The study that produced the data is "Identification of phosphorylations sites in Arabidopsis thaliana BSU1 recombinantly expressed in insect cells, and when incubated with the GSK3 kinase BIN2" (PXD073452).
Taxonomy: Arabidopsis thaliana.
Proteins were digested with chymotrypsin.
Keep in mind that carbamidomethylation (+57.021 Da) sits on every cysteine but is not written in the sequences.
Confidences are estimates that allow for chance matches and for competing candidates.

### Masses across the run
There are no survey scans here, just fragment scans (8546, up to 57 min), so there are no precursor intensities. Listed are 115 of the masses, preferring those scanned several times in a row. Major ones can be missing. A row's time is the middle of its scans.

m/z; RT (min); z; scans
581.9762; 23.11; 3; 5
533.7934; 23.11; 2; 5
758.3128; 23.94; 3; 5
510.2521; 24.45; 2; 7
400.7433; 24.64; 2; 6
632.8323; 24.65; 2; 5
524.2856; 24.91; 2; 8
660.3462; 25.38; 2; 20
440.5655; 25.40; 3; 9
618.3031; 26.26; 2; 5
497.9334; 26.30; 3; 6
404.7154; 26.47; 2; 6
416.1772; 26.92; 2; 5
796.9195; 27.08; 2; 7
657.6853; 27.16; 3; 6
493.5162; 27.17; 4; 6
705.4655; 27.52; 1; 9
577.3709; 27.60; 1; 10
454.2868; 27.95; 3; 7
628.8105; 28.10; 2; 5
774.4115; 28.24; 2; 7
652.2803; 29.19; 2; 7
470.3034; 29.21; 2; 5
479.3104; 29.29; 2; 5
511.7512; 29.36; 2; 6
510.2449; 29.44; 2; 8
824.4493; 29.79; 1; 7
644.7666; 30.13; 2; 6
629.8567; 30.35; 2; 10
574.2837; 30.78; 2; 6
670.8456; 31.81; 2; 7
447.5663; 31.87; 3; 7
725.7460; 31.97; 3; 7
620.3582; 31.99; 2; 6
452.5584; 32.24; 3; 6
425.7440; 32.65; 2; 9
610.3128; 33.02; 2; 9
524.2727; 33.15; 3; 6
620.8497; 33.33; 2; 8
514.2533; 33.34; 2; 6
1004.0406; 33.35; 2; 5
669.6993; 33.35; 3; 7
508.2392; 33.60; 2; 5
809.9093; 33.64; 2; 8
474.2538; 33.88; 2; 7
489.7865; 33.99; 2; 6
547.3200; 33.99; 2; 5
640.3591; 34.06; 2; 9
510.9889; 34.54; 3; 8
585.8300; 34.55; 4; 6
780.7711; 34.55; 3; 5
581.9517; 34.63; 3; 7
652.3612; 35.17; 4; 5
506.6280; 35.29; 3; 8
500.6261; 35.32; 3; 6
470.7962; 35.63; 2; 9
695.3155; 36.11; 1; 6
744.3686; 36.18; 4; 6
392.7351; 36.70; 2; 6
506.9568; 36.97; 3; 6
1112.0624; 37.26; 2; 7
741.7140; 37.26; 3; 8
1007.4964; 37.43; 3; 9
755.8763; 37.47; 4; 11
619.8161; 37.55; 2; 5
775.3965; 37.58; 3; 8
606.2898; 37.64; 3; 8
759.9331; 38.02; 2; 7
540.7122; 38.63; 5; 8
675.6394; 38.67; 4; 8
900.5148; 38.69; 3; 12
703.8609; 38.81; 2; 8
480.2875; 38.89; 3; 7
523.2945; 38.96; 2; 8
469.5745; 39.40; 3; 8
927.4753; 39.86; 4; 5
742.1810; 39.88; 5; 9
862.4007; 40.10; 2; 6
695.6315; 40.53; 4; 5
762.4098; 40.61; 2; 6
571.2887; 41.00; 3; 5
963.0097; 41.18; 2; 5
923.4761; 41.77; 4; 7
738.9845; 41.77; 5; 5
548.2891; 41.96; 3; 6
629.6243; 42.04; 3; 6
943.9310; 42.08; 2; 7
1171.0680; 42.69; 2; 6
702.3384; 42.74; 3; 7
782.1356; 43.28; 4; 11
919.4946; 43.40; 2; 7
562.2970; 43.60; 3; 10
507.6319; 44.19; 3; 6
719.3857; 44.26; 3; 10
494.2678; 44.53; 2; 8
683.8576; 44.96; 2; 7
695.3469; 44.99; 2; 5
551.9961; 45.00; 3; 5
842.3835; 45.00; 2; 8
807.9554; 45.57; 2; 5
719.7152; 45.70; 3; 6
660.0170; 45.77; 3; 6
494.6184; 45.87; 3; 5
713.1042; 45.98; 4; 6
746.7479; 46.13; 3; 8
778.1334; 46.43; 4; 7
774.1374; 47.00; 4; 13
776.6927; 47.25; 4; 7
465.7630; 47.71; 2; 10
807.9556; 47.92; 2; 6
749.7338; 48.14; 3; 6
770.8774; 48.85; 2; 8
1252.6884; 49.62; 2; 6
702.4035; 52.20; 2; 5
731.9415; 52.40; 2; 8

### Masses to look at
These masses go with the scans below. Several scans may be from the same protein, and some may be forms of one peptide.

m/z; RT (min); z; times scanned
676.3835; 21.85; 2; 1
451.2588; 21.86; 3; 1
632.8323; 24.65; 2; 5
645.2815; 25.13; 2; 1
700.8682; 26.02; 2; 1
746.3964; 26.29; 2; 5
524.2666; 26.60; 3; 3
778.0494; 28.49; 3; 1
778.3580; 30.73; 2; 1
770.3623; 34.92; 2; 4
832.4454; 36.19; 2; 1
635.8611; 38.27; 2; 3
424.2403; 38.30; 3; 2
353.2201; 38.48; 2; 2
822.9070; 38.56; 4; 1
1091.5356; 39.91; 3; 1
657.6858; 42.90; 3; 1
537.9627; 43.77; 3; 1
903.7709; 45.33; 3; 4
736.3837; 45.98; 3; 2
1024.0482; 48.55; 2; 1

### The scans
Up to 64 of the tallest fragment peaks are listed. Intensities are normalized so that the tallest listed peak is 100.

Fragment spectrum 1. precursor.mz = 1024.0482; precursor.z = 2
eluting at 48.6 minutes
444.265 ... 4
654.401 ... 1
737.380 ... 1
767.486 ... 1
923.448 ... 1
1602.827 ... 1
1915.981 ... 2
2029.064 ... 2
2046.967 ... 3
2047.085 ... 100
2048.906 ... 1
Labelled peaks: nothing assigned
Candidate: unknown

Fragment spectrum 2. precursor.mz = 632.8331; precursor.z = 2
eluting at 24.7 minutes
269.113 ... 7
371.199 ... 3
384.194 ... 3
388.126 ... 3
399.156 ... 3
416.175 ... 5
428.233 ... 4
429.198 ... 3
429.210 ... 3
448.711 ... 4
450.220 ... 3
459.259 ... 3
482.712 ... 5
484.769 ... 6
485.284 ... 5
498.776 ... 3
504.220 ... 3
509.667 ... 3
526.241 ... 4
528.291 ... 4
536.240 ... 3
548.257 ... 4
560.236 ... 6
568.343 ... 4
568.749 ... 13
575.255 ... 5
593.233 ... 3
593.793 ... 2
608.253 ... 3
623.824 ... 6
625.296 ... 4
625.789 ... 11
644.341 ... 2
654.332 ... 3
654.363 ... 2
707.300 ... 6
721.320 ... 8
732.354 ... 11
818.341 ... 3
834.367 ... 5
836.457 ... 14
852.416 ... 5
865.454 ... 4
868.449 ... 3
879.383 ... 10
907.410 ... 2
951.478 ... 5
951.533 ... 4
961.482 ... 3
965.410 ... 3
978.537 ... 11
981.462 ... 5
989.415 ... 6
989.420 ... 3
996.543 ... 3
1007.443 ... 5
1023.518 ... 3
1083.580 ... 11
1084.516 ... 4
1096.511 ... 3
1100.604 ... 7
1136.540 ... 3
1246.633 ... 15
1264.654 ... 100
Labelled peaks: nothing assigned
Candidate: no reliable match

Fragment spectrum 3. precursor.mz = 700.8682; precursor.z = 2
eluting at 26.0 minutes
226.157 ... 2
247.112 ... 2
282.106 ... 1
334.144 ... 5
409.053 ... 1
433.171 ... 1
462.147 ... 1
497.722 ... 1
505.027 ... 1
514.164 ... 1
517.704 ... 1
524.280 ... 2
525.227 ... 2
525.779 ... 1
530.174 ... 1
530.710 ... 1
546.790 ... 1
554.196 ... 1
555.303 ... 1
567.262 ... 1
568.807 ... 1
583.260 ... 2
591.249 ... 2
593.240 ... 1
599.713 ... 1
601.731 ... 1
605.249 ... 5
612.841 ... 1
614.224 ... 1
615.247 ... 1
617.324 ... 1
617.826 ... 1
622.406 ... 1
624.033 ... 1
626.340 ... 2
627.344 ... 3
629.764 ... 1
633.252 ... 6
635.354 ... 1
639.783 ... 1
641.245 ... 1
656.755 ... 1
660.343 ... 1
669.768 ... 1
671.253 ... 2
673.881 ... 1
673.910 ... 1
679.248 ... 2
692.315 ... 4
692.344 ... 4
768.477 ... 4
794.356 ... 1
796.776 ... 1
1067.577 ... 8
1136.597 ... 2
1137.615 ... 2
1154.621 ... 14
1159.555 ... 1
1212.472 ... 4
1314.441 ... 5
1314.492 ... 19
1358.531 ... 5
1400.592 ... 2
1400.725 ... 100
Labelled peaks:
m/z 1400.725: precursor
m/z 1154.621: b10
m/z 633.252: y6
m/z 334.144: y3
m/z 768.477: b6
m/z 247.112: y2
m/z 626.340: b11^2+
m/z 525.779: b9-17^2+
m/z 622.406: b5-17
m/z 615.247: y6-18
m/z 617.826: b11-17^2+
m/z 568.807: b10-18^2+
m/z 1159.555: y10
Candidate: KIIRQEPSDSPM 90%

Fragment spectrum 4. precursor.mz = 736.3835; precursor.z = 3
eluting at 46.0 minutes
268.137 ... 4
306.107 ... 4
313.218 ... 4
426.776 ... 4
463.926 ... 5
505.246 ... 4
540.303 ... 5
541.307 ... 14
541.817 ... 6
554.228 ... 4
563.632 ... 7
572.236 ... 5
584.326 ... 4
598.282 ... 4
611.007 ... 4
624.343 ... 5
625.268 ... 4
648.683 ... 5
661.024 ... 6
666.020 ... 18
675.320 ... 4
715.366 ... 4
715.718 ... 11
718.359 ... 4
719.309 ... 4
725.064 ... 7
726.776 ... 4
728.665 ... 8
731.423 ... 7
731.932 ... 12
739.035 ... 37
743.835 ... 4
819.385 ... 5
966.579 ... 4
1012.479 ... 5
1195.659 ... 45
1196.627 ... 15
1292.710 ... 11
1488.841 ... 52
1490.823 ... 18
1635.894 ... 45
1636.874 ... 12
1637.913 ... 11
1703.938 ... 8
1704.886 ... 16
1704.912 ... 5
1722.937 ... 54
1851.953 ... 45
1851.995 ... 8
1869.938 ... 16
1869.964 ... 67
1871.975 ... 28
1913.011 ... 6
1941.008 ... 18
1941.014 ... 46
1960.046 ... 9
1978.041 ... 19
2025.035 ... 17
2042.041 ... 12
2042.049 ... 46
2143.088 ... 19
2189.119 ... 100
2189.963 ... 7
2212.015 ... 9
Labelled peaks:
m/z 1869.964: b16
m/z 1722.937: b15
m/z 1488.841: b13
m/z 2042.049: b18
m/z 1851.953: b16-18
m/z 1195.659: b10
m/z 1635.894: b14
m/z 1978.041: b18-64
m/z 1941.008: b17
m/z 2025.035: b18-17
m/z 541.307: b9^2+
m/z 1292.710: b11
m/z 1913.011: a17
m/z 1704.912: b15-18
m/z 572.236: y5
m/z 1012.479: y9
m/z 719.309: y6
m/z 966.579: b8
m/z 554.228: y5-18
m/z 675.320: internal-PPVFSM[+15.9949]
m/z 426.776: b7^2+
Candidate: RVRVLDINDNPPVFSM[+15.9949]ATF 99%

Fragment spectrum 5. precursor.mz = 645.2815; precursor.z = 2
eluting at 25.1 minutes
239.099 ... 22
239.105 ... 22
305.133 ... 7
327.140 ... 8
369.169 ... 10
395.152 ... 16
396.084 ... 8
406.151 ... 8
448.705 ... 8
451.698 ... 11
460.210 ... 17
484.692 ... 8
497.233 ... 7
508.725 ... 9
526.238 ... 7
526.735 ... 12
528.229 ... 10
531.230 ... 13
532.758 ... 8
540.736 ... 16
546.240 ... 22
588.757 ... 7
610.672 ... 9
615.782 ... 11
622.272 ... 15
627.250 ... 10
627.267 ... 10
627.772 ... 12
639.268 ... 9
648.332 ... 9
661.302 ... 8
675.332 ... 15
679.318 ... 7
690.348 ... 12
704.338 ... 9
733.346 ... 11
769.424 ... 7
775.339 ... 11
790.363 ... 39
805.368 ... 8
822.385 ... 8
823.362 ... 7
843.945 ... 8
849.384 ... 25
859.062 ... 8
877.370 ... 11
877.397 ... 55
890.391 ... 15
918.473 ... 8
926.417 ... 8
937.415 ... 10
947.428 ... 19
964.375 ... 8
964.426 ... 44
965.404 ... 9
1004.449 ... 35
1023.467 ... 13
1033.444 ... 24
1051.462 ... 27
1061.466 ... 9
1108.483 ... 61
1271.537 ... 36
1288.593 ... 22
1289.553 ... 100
Labelled peaks: nothing assigned
Candidate: none found

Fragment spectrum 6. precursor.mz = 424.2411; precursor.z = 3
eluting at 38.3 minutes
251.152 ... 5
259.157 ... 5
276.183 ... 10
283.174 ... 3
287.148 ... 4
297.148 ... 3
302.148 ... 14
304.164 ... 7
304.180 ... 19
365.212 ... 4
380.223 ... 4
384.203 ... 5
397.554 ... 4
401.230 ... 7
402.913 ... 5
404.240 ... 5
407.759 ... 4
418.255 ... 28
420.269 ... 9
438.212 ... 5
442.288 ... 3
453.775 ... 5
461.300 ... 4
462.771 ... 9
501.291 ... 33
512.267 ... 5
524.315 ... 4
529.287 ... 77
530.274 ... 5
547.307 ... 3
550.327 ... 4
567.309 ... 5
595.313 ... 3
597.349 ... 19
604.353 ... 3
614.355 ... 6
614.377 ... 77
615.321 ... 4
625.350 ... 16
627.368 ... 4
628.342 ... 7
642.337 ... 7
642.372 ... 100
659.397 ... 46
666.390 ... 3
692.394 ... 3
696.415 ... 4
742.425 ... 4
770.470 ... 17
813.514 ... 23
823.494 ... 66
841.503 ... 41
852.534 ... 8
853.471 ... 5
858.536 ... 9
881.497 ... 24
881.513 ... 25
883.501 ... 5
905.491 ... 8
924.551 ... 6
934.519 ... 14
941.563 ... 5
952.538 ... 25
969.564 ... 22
Labelled peaks:
m/z 642.372: b5
m/z 529.287: b4
m/z 614.377: a5
m/z 823.494: b7-18
m/z 841.503: b7
m/z 501.291: a4
m/z 952.538: b8-17
m/z 813.514: a7
m/z 969.564: b8
m/z 304.180: b2
m/z 770.470: b6
m/z 625.350: b5-17
m/z 302.148: y2
m/z 276.183: a2
m/z 401.230: b3
m/z 384.203: b3-17
m/z 512.267: b4-17
m/z 941.563: a8
m/z 742.425: y6
m/z 287.148: b2-17
m/z 666.390: internal-PQIKAQ
Candidate: RFPQIKAQPW 75%

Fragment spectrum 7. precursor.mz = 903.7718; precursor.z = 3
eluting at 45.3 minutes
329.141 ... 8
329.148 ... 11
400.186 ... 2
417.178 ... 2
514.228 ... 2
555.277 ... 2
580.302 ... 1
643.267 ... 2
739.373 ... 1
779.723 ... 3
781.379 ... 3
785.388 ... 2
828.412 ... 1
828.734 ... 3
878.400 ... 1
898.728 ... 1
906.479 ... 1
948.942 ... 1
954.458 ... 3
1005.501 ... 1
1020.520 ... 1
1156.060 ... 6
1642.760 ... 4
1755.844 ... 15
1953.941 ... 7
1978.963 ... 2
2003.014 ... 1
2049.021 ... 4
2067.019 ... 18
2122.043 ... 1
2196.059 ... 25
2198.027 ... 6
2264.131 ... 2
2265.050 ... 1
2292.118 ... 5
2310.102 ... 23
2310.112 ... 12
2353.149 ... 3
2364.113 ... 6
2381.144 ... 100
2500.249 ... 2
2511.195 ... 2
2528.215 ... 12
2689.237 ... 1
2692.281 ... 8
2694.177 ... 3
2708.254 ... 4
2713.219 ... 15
Labelled peaks: nothing assigned
Candidate: unknown

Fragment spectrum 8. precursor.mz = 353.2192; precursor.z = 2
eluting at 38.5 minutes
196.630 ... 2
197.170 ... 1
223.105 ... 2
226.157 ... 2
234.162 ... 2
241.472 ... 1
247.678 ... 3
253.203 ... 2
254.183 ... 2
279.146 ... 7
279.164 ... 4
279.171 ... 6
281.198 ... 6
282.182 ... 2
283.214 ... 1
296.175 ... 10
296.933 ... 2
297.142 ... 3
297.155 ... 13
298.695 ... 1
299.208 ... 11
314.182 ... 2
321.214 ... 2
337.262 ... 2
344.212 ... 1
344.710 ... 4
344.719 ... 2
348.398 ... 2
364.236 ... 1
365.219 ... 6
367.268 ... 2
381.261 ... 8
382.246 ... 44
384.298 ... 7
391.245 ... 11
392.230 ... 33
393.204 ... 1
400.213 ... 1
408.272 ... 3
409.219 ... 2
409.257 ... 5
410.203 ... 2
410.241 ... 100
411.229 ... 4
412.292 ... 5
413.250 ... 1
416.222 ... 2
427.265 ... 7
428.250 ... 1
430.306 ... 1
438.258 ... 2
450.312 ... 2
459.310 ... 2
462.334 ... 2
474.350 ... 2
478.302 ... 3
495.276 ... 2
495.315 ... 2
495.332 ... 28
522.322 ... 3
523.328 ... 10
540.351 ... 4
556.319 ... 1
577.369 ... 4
Labelled peaks: nothing assigned
Candidate: unknown

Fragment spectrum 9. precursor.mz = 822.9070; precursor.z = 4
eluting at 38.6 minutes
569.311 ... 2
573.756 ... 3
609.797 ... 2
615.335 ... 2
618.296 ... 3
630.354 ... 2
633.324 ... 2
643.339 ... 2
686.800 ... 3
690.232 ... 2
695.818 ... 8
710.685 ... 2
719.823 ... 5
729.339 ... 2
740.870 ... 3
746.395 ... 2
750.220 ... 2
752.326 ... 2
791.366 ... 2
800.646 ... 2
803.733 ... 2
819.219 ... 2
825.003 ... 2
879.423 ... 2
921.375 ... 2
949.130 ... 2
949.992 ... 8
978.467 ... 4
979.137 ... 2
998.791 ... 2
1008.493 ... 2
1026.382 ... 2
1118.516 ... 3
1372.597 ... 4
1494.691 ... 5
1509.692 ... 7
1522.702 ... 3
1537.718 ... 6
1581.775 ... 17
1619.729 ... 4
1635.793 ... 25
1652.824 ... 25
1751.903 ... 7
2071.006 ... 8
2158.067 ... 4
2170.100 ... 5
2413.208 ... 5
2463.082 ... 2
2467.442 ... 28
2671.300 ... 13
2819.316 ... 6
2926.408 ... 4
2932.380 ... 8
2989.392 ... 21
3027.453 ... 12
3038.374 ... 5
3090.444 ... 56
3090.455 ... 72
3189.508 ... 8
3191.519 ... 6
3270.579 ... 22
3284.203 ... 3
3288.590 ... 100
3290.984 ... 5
Labelled peaks:
m/z 3288.590: precursor
m/z 3090.455: b30-17
m/z 3090.444: y29
m/z 1635.793: y15-17
m/z 1652.824: y15
m/z 2989.392: y28
m/z 1581.775: y14
m/z 2671.300: y25
m/z 949.992: y17^2+
m/z 2932.380: y27
m/z 3189.508: y30
m/z 695.818: b14^2+
m/z 2071.006: y19
m/z 1751.903: y16
m/z 1537.718: b15
m/z 2170.100: y20
m/z 2413.208: y22
m/z 1619.729: b16-17
m/z 1372.597: b14-18
m/z 1118.516: b22-17^2+
m/z 740.870: y13^2+
m/z 686.800: b14-18^2+
m/z 618.296: b6
m/z 609.797: b12^2+
m/z 569.311: y10^2+
Candidate: VVTGNM[+15.9949]GSNDKVGDFVATDLDTGRPSTTVRY 90%

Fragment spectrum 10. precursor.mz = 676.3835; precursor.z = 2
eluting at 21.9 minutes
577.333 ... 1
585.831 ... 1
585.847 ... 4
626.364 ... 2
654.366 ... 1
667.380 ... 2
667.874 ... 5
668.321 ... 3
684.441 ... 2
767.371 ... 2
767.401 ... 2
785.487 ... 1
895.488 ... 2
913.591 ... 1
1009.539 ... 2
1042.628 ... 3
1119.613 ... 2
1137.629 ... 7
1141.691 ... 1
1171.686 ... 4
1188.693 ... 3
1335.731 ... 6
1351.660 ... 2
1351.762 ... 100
Labelled peaks:
m/z 1351.762: precursor
m/z 1137.629: y9
m/z 667.874: precursor-17^2+
m/z 585.847: b10^2+
m/z 668.321: y5
m/z 1042.628: b9
m/z 667.380: precursor-18^2+
m/z 684.441: b6
m/z 895.488: y7
m/z 767.401: y6
m/z 1009.539: y8
m/z 1119.613: y9-18
m/z 577.333: b10-17^2+
m/z 785.487: b7
m/z 913.591: b8
Candidate: TLKNKVTKEQY 99%

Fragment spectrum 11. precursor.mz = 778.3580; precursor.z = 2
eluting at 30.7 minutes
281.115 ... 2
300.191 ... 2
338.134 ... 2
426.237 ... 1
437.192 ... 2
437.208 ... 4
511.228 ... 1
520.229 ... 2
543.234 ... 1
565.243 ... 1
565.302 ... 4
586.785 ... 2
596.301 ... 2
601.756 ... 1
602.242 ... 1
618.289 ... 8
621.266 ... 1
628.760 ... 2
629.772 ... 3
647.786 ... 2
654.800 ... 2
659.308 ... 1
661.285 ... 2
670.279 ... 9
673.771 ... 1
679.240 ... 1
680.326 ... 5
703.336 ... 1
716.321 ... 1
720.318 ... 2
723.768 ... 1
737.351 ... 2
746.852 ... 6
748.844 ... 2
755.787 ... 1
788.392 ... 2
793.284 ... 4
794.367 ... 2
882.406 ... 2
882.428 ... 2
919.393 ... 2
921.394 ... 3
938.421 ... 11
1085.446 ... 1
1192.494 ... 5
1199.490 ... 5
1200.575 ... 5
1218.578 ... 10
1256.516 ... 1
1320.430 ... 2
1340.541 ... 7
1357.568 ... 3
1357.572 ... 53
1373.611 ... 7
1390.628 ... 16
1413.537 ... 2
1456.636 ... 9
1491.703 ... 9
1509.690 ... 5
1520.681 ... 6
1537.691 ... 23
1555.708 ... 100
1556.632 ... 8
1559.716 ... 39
Against scan 9, the neutral mass is about 1732.90 Da lighter. Shared peaks include that scan's b6. Shifted by that mass: scan 9's y20 to 437.208 (y4 here), y22 to 680.326 (y6 here), y25 to 938.421 (y9 here), y27 to 1199.490 (y11 here), y28 to 1256.516 (y12 here).
Labelled peaks:
m/z 1555.708: precursor
m/z 1390.628: b14
m/z 938.421: y9
m/z 1218.578: b12
m/z 1456.636: y14
m/z 670.279: y13-18^2+
m/z 618.289: b6
m/z 1340.541: y13-17
m/z 1373.611: b14-17
m/z 1199.490: y11
m/z 680.326: y6
m/z 1200.575: b12-18
m/z 565.302: y5
m/z 437.208: y4
m/z 921.394: y9-17
m/z 1357.568: y13
m/z 281.115: y2
m/z 794.367: y7
m/z 300.191: b3
m/z 338.134: y3
m/z 720.318: y14-17^2+
m/z 628.760: y12^2+
m/z 1085.446: y10
m/z 1256.516: y12
m/z 543.234: y10^2+
Candidate: VVTGNM[+15.9949]GSNDKVGDF 99%

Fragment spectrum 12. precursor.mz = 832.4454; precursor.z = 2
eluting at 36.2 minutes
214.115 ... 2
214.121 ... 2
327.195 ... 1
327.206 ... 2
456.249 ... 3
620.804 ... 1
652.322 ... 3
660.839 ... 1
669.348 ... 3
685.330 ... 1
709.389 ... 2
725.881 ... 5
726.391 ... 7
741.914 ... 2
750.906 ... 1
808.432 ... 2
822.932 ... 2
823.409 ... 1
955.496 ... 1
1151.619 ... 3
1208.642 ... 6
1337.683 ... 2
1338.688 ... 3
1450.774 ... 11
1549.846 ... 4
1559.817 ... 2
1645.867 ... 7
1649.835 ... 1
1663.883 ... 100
Labelled peaks:
m/z 1663.883: precursor
m/z 1450.774: y13
m/z 1208.642: y11
m/z 725.881: y13^2+
m/z 1549.846: y14
m/z 456.249: b4
m/z 652.322: y6
m/z 1151.619: y10
m/z 669.348: y12^2+
m/z 327.206: b3
m/z 214.121: b2
m/z 741.914: b14^2+
m/z 808.432: y7
m/z 709.389: b7
m/z 1337.683: y12
m/z 955.496: y8
m/z 660.839: y12-17^2+
Candidate: NVIEGPVFRPGSKTY 99%

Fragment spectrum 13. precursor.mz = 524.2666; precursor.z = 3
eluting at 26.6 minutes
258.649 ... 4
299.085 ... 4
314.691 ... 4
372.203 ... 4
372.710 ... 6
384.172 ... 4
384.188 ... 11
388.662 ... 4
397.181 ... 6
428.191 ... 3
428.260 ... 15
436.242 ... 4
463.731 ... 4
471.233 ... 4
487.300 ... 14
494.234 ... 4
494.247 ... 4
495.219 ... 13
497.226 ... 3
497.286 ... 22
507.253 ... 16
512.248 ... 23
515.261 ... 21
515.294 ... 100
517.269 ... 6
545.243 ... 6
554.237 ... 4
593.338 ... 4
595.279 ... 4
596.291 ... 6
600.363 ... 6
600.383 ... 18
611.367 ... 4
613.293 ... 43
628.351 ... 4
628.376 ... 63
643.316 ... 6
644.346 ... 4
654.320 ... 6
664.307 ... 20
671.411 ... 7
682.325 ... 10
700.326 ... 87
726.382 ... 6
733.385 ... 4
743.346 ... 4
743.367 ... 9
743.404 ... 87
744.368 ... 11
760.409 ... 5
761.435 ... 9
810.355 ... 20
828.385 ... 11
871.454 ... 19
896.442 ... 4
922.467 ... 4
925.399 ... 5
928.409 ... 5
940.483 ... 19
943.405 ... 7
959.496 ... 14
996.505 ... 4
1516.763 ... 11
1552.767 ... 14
Labelled peaks: nothing assigned
Candidate: not identified

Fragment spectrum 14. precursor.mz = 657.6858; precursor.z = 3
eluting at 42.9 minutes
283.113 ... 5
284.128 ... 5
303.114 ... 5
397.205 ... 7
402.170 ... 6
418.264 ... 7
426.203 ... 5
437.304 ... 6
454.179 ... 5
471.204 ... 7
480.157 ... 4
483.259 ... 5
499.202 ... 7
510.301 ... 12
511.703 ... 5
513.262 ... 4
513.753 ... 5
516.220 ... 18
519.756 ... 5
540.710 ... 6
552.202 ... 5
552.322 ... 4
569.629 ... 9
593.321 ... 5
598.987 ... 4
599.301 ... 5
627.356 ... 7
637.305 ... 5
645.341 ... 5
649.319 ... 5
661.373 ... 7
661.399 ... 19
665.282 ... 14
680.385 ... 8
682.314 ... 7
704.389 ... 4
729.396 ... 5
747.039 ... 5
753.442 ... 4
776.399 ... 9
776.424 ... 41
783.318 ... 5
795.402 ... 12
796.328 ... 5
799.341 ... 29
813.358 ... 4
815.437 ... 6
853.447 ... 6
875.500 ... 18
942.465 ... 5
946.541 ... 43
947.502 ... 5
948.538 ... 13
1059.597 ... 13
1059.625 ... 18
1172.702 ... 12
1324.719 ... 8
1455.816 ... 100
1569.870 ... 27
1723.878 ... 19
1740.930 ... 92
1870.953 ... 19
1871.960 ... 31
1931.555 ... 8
Labelled peaks:
m/z 1455.816: y14
m/z 1740.930: y17
m/z 946.541: y9
m/z 776.424: y7
m/z 1871.960: y18
m/z 799.341: b8
m/z 1569.870: y15
m/z 1723.878: y17-17
m/z 661.399: y6
m/z 875.500: y8
m/z 516.220: b5
m/z 1059.625: y10
m/z 1172.702: y11
m/z 499.202: b5-17
m/z 418.264: y4
m/z 303.114: internal-MGN
Candidate: VMGNNPADLLAVDSRTGKL 99%

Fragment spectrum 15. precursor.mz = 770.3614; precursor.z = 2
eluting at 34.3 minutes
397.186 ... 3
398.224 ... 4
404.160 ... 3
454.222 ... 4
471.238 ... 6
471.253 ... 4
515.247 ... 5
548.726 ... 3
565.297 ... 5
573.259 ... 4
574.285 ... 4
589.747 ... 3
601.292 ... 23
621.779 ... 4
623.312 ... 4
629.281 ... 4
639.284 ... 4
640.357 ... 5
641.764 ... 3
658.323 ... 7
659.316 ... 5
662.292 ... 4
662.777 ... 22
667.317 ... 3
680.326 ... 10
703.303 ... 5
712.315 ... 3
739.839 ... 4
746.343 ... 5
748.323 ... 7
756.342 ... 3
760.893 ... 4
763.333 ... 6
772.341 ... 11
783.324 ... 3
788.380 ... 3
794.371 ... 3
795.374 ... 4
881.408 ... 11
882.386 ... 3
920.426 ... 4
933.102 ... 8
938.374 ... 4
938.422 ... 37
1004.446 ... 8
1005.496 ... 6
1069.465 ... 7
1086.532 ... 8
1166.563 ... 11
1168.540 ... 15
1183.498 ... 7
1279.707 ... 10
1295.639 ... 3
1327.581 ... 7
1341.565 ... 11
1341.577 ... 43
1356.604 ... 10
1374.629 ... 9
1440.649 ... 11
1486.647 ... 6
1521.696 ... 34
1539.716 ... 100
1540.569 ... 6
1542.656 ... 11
Compared with scan 11, this peptide measures about 15.99 Da lighter. Shared peaks include scan 11's y5, y6, y7 and y9. Shifted by that mass: scan 11's b14 to 1374.629, y10 to 1069.465, y11 to 1183.498, y13 to 1341.577, y14 to 1440.649.
Labelled peaks:
m/z 1539.716: precursor
m/z 1341.577: y13
m/z 938.422: y9
m/z 662.777: y13-17^2+
m/z 881.408: y8
m/z 1440.649: y14
m/z 680.326: y6
m/z 1356.604: b14-18
m/z 1374.629: b14
m/z 1069.465: y10
m/z 1183.498: y11
m/z 746.343: b8
m/z 565.297: y5
m/z 659.316: b7
m/z 920.426: y9-18
m/z 662.292: y13-18^2+
m/z 471.253: b5
m/z 454.222: b5-17
m/z 404.160: internal-TGNM
m/z 712.315: y14-17^2+
m/z 794.371: y7
Candidate: VVTGNMGSNDKVGDF 99%

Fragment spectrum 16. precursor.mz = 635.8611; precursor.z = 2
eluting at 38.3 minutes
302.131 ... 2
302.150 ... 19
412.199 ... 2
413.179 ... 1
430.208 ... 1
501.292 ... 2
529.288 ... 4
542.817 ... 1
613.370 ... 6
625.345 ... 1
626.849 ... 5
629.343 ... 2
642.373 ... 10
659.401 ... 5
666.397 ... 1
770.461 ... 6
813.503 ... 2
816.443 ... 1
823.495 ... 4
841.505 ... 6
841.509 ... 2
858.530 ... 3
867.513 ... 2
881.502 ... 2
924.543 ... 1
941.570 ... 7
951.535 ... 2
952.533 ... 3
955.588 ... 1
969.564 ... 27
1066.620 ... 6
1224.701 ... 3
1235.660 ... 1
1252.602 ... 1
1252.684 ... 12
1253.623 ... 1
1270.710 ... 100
Labelled peaks:
m/z 1270.710: precursor
m/z 969.564: b8
m/z 302.150: y2
m/z 642.373: b5
m/z 941.570: a8
m/z 1066.620: b9
m/z 841.505: b7
m/z 770.461: b6
m/z 626.849: precursor-18^2+
m/z 823.495: b7-18
m/z 529.288: b4
m/z 952.533: b8-17
m/z 501.292: a4
m/z 629.343: y5
m/z 412.199: y3-18
m/z 625.345: b5-17
m/z 666.397: internal-PQIKAQ
m/z 430.208: y3
m/z 413.179: y3-17
Candidate: RFPQIKAQPW 75%

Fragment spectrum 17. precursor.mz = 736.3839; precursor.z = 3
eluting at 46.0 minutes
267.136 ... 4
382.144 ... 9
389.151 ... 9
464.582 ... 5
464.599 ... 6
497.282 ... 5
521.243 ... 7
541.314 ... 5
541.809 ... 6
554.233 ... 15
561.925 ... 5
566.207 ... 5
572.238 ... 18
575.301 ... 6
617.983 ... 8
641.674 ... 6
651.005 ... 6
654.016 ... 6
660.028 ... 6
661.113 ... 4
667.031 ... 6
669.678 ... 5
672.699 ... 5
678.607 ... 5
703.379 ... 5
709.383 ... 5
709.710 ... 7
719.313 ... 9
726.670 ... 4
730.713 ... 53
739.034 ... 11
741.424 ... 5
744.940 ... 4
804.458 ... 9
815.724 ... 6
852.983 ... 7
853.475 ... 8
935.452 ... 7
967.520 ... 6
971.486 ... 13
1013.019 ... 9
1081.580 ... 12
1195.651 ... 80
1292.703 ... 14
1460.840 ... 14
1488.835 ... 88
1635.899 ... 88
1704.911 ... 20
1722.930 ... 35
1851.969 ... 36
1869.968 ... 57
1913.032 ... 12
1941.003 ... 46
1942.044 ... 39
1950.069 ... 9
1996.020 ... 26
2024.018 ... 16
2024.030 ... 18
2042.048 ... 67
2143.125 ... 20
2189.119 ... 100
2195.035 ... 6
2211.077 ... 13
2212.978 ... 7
The same precursor as scan 4 and at about the same time. Shared peaks include that scan's b13, b14, b15, b16, b17, b18, y5 and y6.
Labelled peaks:
m/z 1488.835: b13
m/z 1635.899: b14
m/z 1195.651: b10
m/z 2042.048: b18
m/z 1869.968: b16
m/z 730.713: precursor-17^3+
m/z 1941.003: b17
m/z 1851.969: b16-18
m/z 1722.930: b15
m/z 1704.911: b15-18
m/z 572.238: y5
m/z 2024.030: b18-18
m/z 554.233: y5-18
m/z 1292.703: b11
m/z 1460.840: a13
m/z 382.144: internal-FSM[+15.9949]
m/z 719.313: y6
m/z 1013.019: b18-17^2+
m/z 541.314: b9^2+
m/z 267.136: y2
Candidate: RVRVLDINDNPPVFSM[+15.9949]ATF 99%

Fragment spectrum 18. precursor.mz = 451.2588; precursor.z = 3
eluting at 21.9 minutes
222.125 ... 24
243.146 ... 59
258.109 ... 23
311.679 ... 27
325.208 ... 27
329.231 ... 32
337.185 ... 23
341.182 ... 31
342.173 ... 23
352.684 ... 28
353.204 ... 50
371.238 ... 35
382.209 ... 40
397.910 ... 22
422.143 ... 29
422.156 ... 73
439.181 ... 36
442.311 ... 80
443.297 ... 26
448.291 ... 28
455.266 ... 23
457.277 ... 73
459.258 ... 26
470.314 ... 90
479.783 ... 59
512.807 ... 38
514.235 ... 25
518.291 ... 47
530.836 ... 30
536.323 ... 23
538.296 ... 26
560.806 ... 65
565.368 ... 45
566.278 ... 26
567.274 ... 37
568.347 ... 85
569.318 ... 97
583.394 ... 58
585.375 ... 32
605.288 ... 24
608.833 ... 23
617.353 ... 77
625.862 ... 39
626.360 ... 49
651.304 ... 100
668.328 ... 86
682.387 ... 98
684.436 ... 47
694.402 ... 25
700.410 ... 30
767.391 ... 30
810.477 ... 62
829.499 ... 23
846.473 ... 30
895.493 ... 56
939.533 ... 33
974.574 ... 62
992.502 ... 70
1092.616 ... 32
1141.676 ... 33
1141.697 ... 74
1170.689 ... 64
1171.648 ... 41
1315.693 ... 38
Same neutral mass as scan 10, at another charge and at about the same time. Recurring here: scan 10's b6, y5, y6 and y7.
Labelled peaks:
m/z 651.304: y5-17
m/z 569.318: y9^2+
m/z 668.328: y5
m/z 568.347: b5-17
m/z 617.353: y10-17^2+
m/z 422.156: y3-17
m/z 457.277: b4
m/z 992.502: y8-17
m/z 560.806: y9-17^2+
m/z 1170.689: b10
m/z 895.493: y7
m/z 626.360: y10^2+ isotope
m/z 684.436: b6
m/z 625.862: y10^2+
m/z 512.807: b9-18^2+
m/z 567.274: y4
m/z 439.181: y3
m/z 371.238: internal-KNK
m/z 585.375: b5
m/z 767.391: y6
m/z 448.291: b8-18^2+
m/z 337.185: y8^3+
Candidate: TLKNKVTKEQY 99%

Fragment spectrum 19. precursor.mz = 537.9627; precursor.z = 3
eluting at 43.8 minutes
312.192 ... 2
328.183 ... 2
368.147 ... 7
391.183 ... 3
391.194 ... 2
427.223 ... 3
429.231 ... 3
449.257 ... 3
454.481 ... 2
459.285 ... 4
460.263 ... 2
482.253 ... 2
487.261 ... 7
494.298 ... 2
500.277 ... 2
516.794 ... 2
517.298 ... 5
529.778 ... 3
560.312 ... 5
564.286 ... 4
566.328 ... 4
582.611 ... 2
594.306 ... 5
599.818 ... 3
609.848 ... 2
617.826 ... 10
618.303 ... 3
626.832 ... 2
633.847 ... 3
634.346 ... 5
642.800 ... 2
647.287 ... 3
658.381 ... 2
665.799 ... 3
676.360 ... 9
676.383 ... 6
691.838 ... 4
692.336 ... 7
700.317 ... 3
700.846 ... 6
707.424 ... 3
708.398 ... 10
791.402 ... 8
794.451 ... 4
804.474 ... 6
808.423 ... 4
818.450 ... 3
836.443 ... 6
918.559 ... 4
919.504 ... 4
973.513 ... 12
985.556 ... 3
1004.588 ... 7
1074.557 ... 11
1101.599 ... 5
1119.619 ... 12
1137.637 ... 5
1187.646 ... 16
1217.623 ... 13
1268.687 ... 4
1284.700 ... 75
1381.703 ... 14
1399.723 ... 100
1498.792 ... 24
Labelled peaks: nothing assigned
Candidate: unknown

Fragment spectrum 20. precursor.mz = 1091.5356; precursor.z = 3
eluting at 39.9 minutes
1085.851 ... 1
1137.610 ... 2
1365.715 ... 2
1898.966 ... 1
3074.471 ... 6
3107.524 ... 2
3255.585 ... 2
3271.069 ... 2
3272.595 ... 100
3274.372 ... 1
Labelled peaks:
m/z 3272.595: precursor
m/z 3074.471: y29
m/z 1365.715: y12
m/z 1137.610: y10
m/z 1085.851: precursor-17^3+
m/z 1898.966: y17
Candidate: VVTGNMGSNDKVGDFVATDLDTGRPSTTVRY 60%

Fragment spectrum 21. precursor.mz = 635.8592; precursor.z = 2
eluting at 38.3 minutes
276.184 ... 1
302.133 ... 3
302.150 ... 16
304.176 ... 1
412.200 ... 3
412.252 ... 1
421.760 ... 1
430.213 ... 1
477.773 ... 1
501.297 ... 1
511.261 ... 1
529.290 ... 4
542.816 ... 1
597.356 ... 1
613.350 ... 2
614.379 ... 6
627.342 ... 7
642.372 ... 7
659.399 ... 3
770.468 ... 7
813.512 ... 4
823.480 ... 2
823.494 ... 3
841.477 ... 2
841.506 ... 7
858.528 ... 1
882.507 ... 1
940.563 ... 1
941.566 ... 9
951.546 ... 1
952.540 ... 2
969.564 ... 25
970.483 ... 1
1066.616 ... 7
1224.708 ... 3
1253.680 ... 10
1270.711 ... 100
Labelled peaks:
m/z 1270.711: precursor
m/z 969.564: b8
m/z 302.150: y2
m/z 941.566: a8
m/z 770.468: b6
m/z 627.342: precursor-17^2+
m/z 1066.616: b9
m/z 841.506: b7
m/z 642.372: b5
m/z 614.379: a5
m/z 813.512: a7
m/z 529.290: b4
m/z 823.494: b7-18
m/z 412.200: y3-18
m/z 952.540: b8-17
m/z 276.184: a2
m/z 430.213: y3
m/z 412.252: b7-18^2+
m/z 501.297: a4
m/z 304.176: b2
m/z 951.546: b8-18
Candidate: RFPQIKAQPW 75%

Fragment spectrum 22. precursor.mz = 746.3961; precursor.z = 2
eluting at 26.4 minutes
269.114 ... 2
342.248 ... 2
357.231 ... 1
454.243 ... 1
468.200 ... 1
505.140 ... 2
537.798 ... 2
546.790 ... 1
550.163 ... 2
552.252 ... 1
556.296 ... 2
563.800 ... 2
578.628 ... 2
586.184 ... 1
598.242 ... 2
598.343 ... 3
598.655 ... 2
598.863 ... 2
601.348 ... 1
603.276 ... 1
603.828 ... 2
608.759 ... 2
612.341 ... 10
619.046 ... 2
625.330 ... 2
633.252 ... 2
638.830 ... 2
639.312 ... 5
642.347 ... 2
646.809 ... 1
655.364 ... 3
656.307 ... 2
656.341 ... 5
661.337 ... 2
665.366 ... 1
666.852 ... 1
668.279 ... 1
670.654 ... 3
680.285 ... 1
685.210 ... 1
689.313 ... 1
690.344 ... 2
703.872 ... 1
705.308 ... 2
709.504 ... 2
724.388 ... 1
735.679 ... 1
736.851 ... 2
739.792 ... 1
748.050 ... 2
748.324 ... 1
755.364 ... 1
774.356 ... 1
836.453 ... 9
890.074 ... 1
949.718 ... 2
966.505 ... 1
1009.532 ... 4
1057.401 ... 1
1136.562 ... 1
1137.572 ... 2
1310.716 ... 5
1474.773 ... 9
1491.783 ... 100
Labelled peaks: nothing assigned
Candidate: not identified

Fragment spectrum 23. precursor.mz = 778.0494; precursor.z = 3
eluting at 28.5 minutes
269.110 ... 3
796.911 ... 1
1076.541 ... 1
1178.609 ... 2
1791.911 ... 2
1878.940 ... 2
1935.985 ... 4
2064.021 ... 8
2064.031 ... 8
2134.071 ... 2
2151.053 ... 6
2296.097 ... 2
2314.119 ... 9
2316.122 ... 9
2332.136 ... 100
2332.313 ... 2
Labelled peaks:
m/z 2332.136: precursor
m/z 2064.021: b19
m/z 2151.053: b20
m/z 269.110: y2
m/z 1791.911: b16
m/z 1878.940: b17
m/z 796.911: b14^2+
Candidate: RRLLEGEDAHLSSQQASGQSY 90%

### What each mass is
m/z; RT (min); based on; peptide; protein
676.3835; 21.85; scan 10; TLKNKVTKEQY; DSG1 of Homo sapiens, a contaminant
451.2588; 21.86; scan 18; TLKNKVTKEQY; DSG1 of Homo sapiens, a contaminant
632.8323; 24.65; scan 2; unassigned; -
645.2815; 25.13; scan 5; unassigned; -
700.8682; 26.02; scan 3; KIIRQEPSDSPM; DSG1 of Homo sapiens, a contaminant
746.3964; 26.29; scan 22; unassigned; -
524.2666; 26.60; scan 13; unassigned; -
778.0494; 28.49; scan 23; RRLLEGEDAHLSSQQASGQSY; KRT16 of Homo sapiens (or a close relative), a contaminant
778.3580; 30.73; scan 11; VVTGNM[+15.9949]GSNDKVGDF; DSG1 of Homo sapiens, a contaminant
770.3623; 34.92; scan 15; VVTGNMGSNDKVGDF; DSG1 of Homo sapiens, a contaminant
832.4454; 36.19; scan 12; NVIEGPVFRPGSKTY; DSG1 of Homo sapiens, a contaminant
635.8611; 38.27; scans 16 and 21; RFPQIKAQPW (uncertain); -
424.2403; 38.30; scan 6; RFPQIKAQPW (uncertain); -
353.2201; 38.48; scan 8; unassigned; -
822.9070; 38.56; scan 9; VVTGNM[+15.9949]GSNDKVGDFVATDLDTGRPSTTVRY; DSG1 of Homo sapiens, a contaminant
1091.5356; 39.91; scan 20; VVTGNMGSNDKVGDFVATDLDTGRPSTTVRY (uncertain); DSG1 of Homo sapiens, a contaminant, if the peptide is right
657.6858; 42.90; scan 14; VMGNNPADLLAVDSRTGKL; DSG1 of Homo sapiens, a contaminant
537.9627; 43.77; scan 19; unassigned; -
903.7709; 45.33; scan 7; unassigned; -
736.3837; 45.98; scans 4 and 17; RVRVLDINDNPPVFSM[+15.9949]ATF; DSG1 of Homo sapiens, a contaminant
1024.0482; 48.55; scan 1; unassigned; -

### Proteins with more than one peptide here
- Scans 3, 4, 9, 10, 11, 12, 14, 15, 17 and 18: 7 peptides of Desmoglein-1 (DSG1, Q02413, Homo sapiens), a common contaminant. These scans cover residues 144-162, 197-208 and 378-453 of its 1049 residues. Scan 20 may belong here too.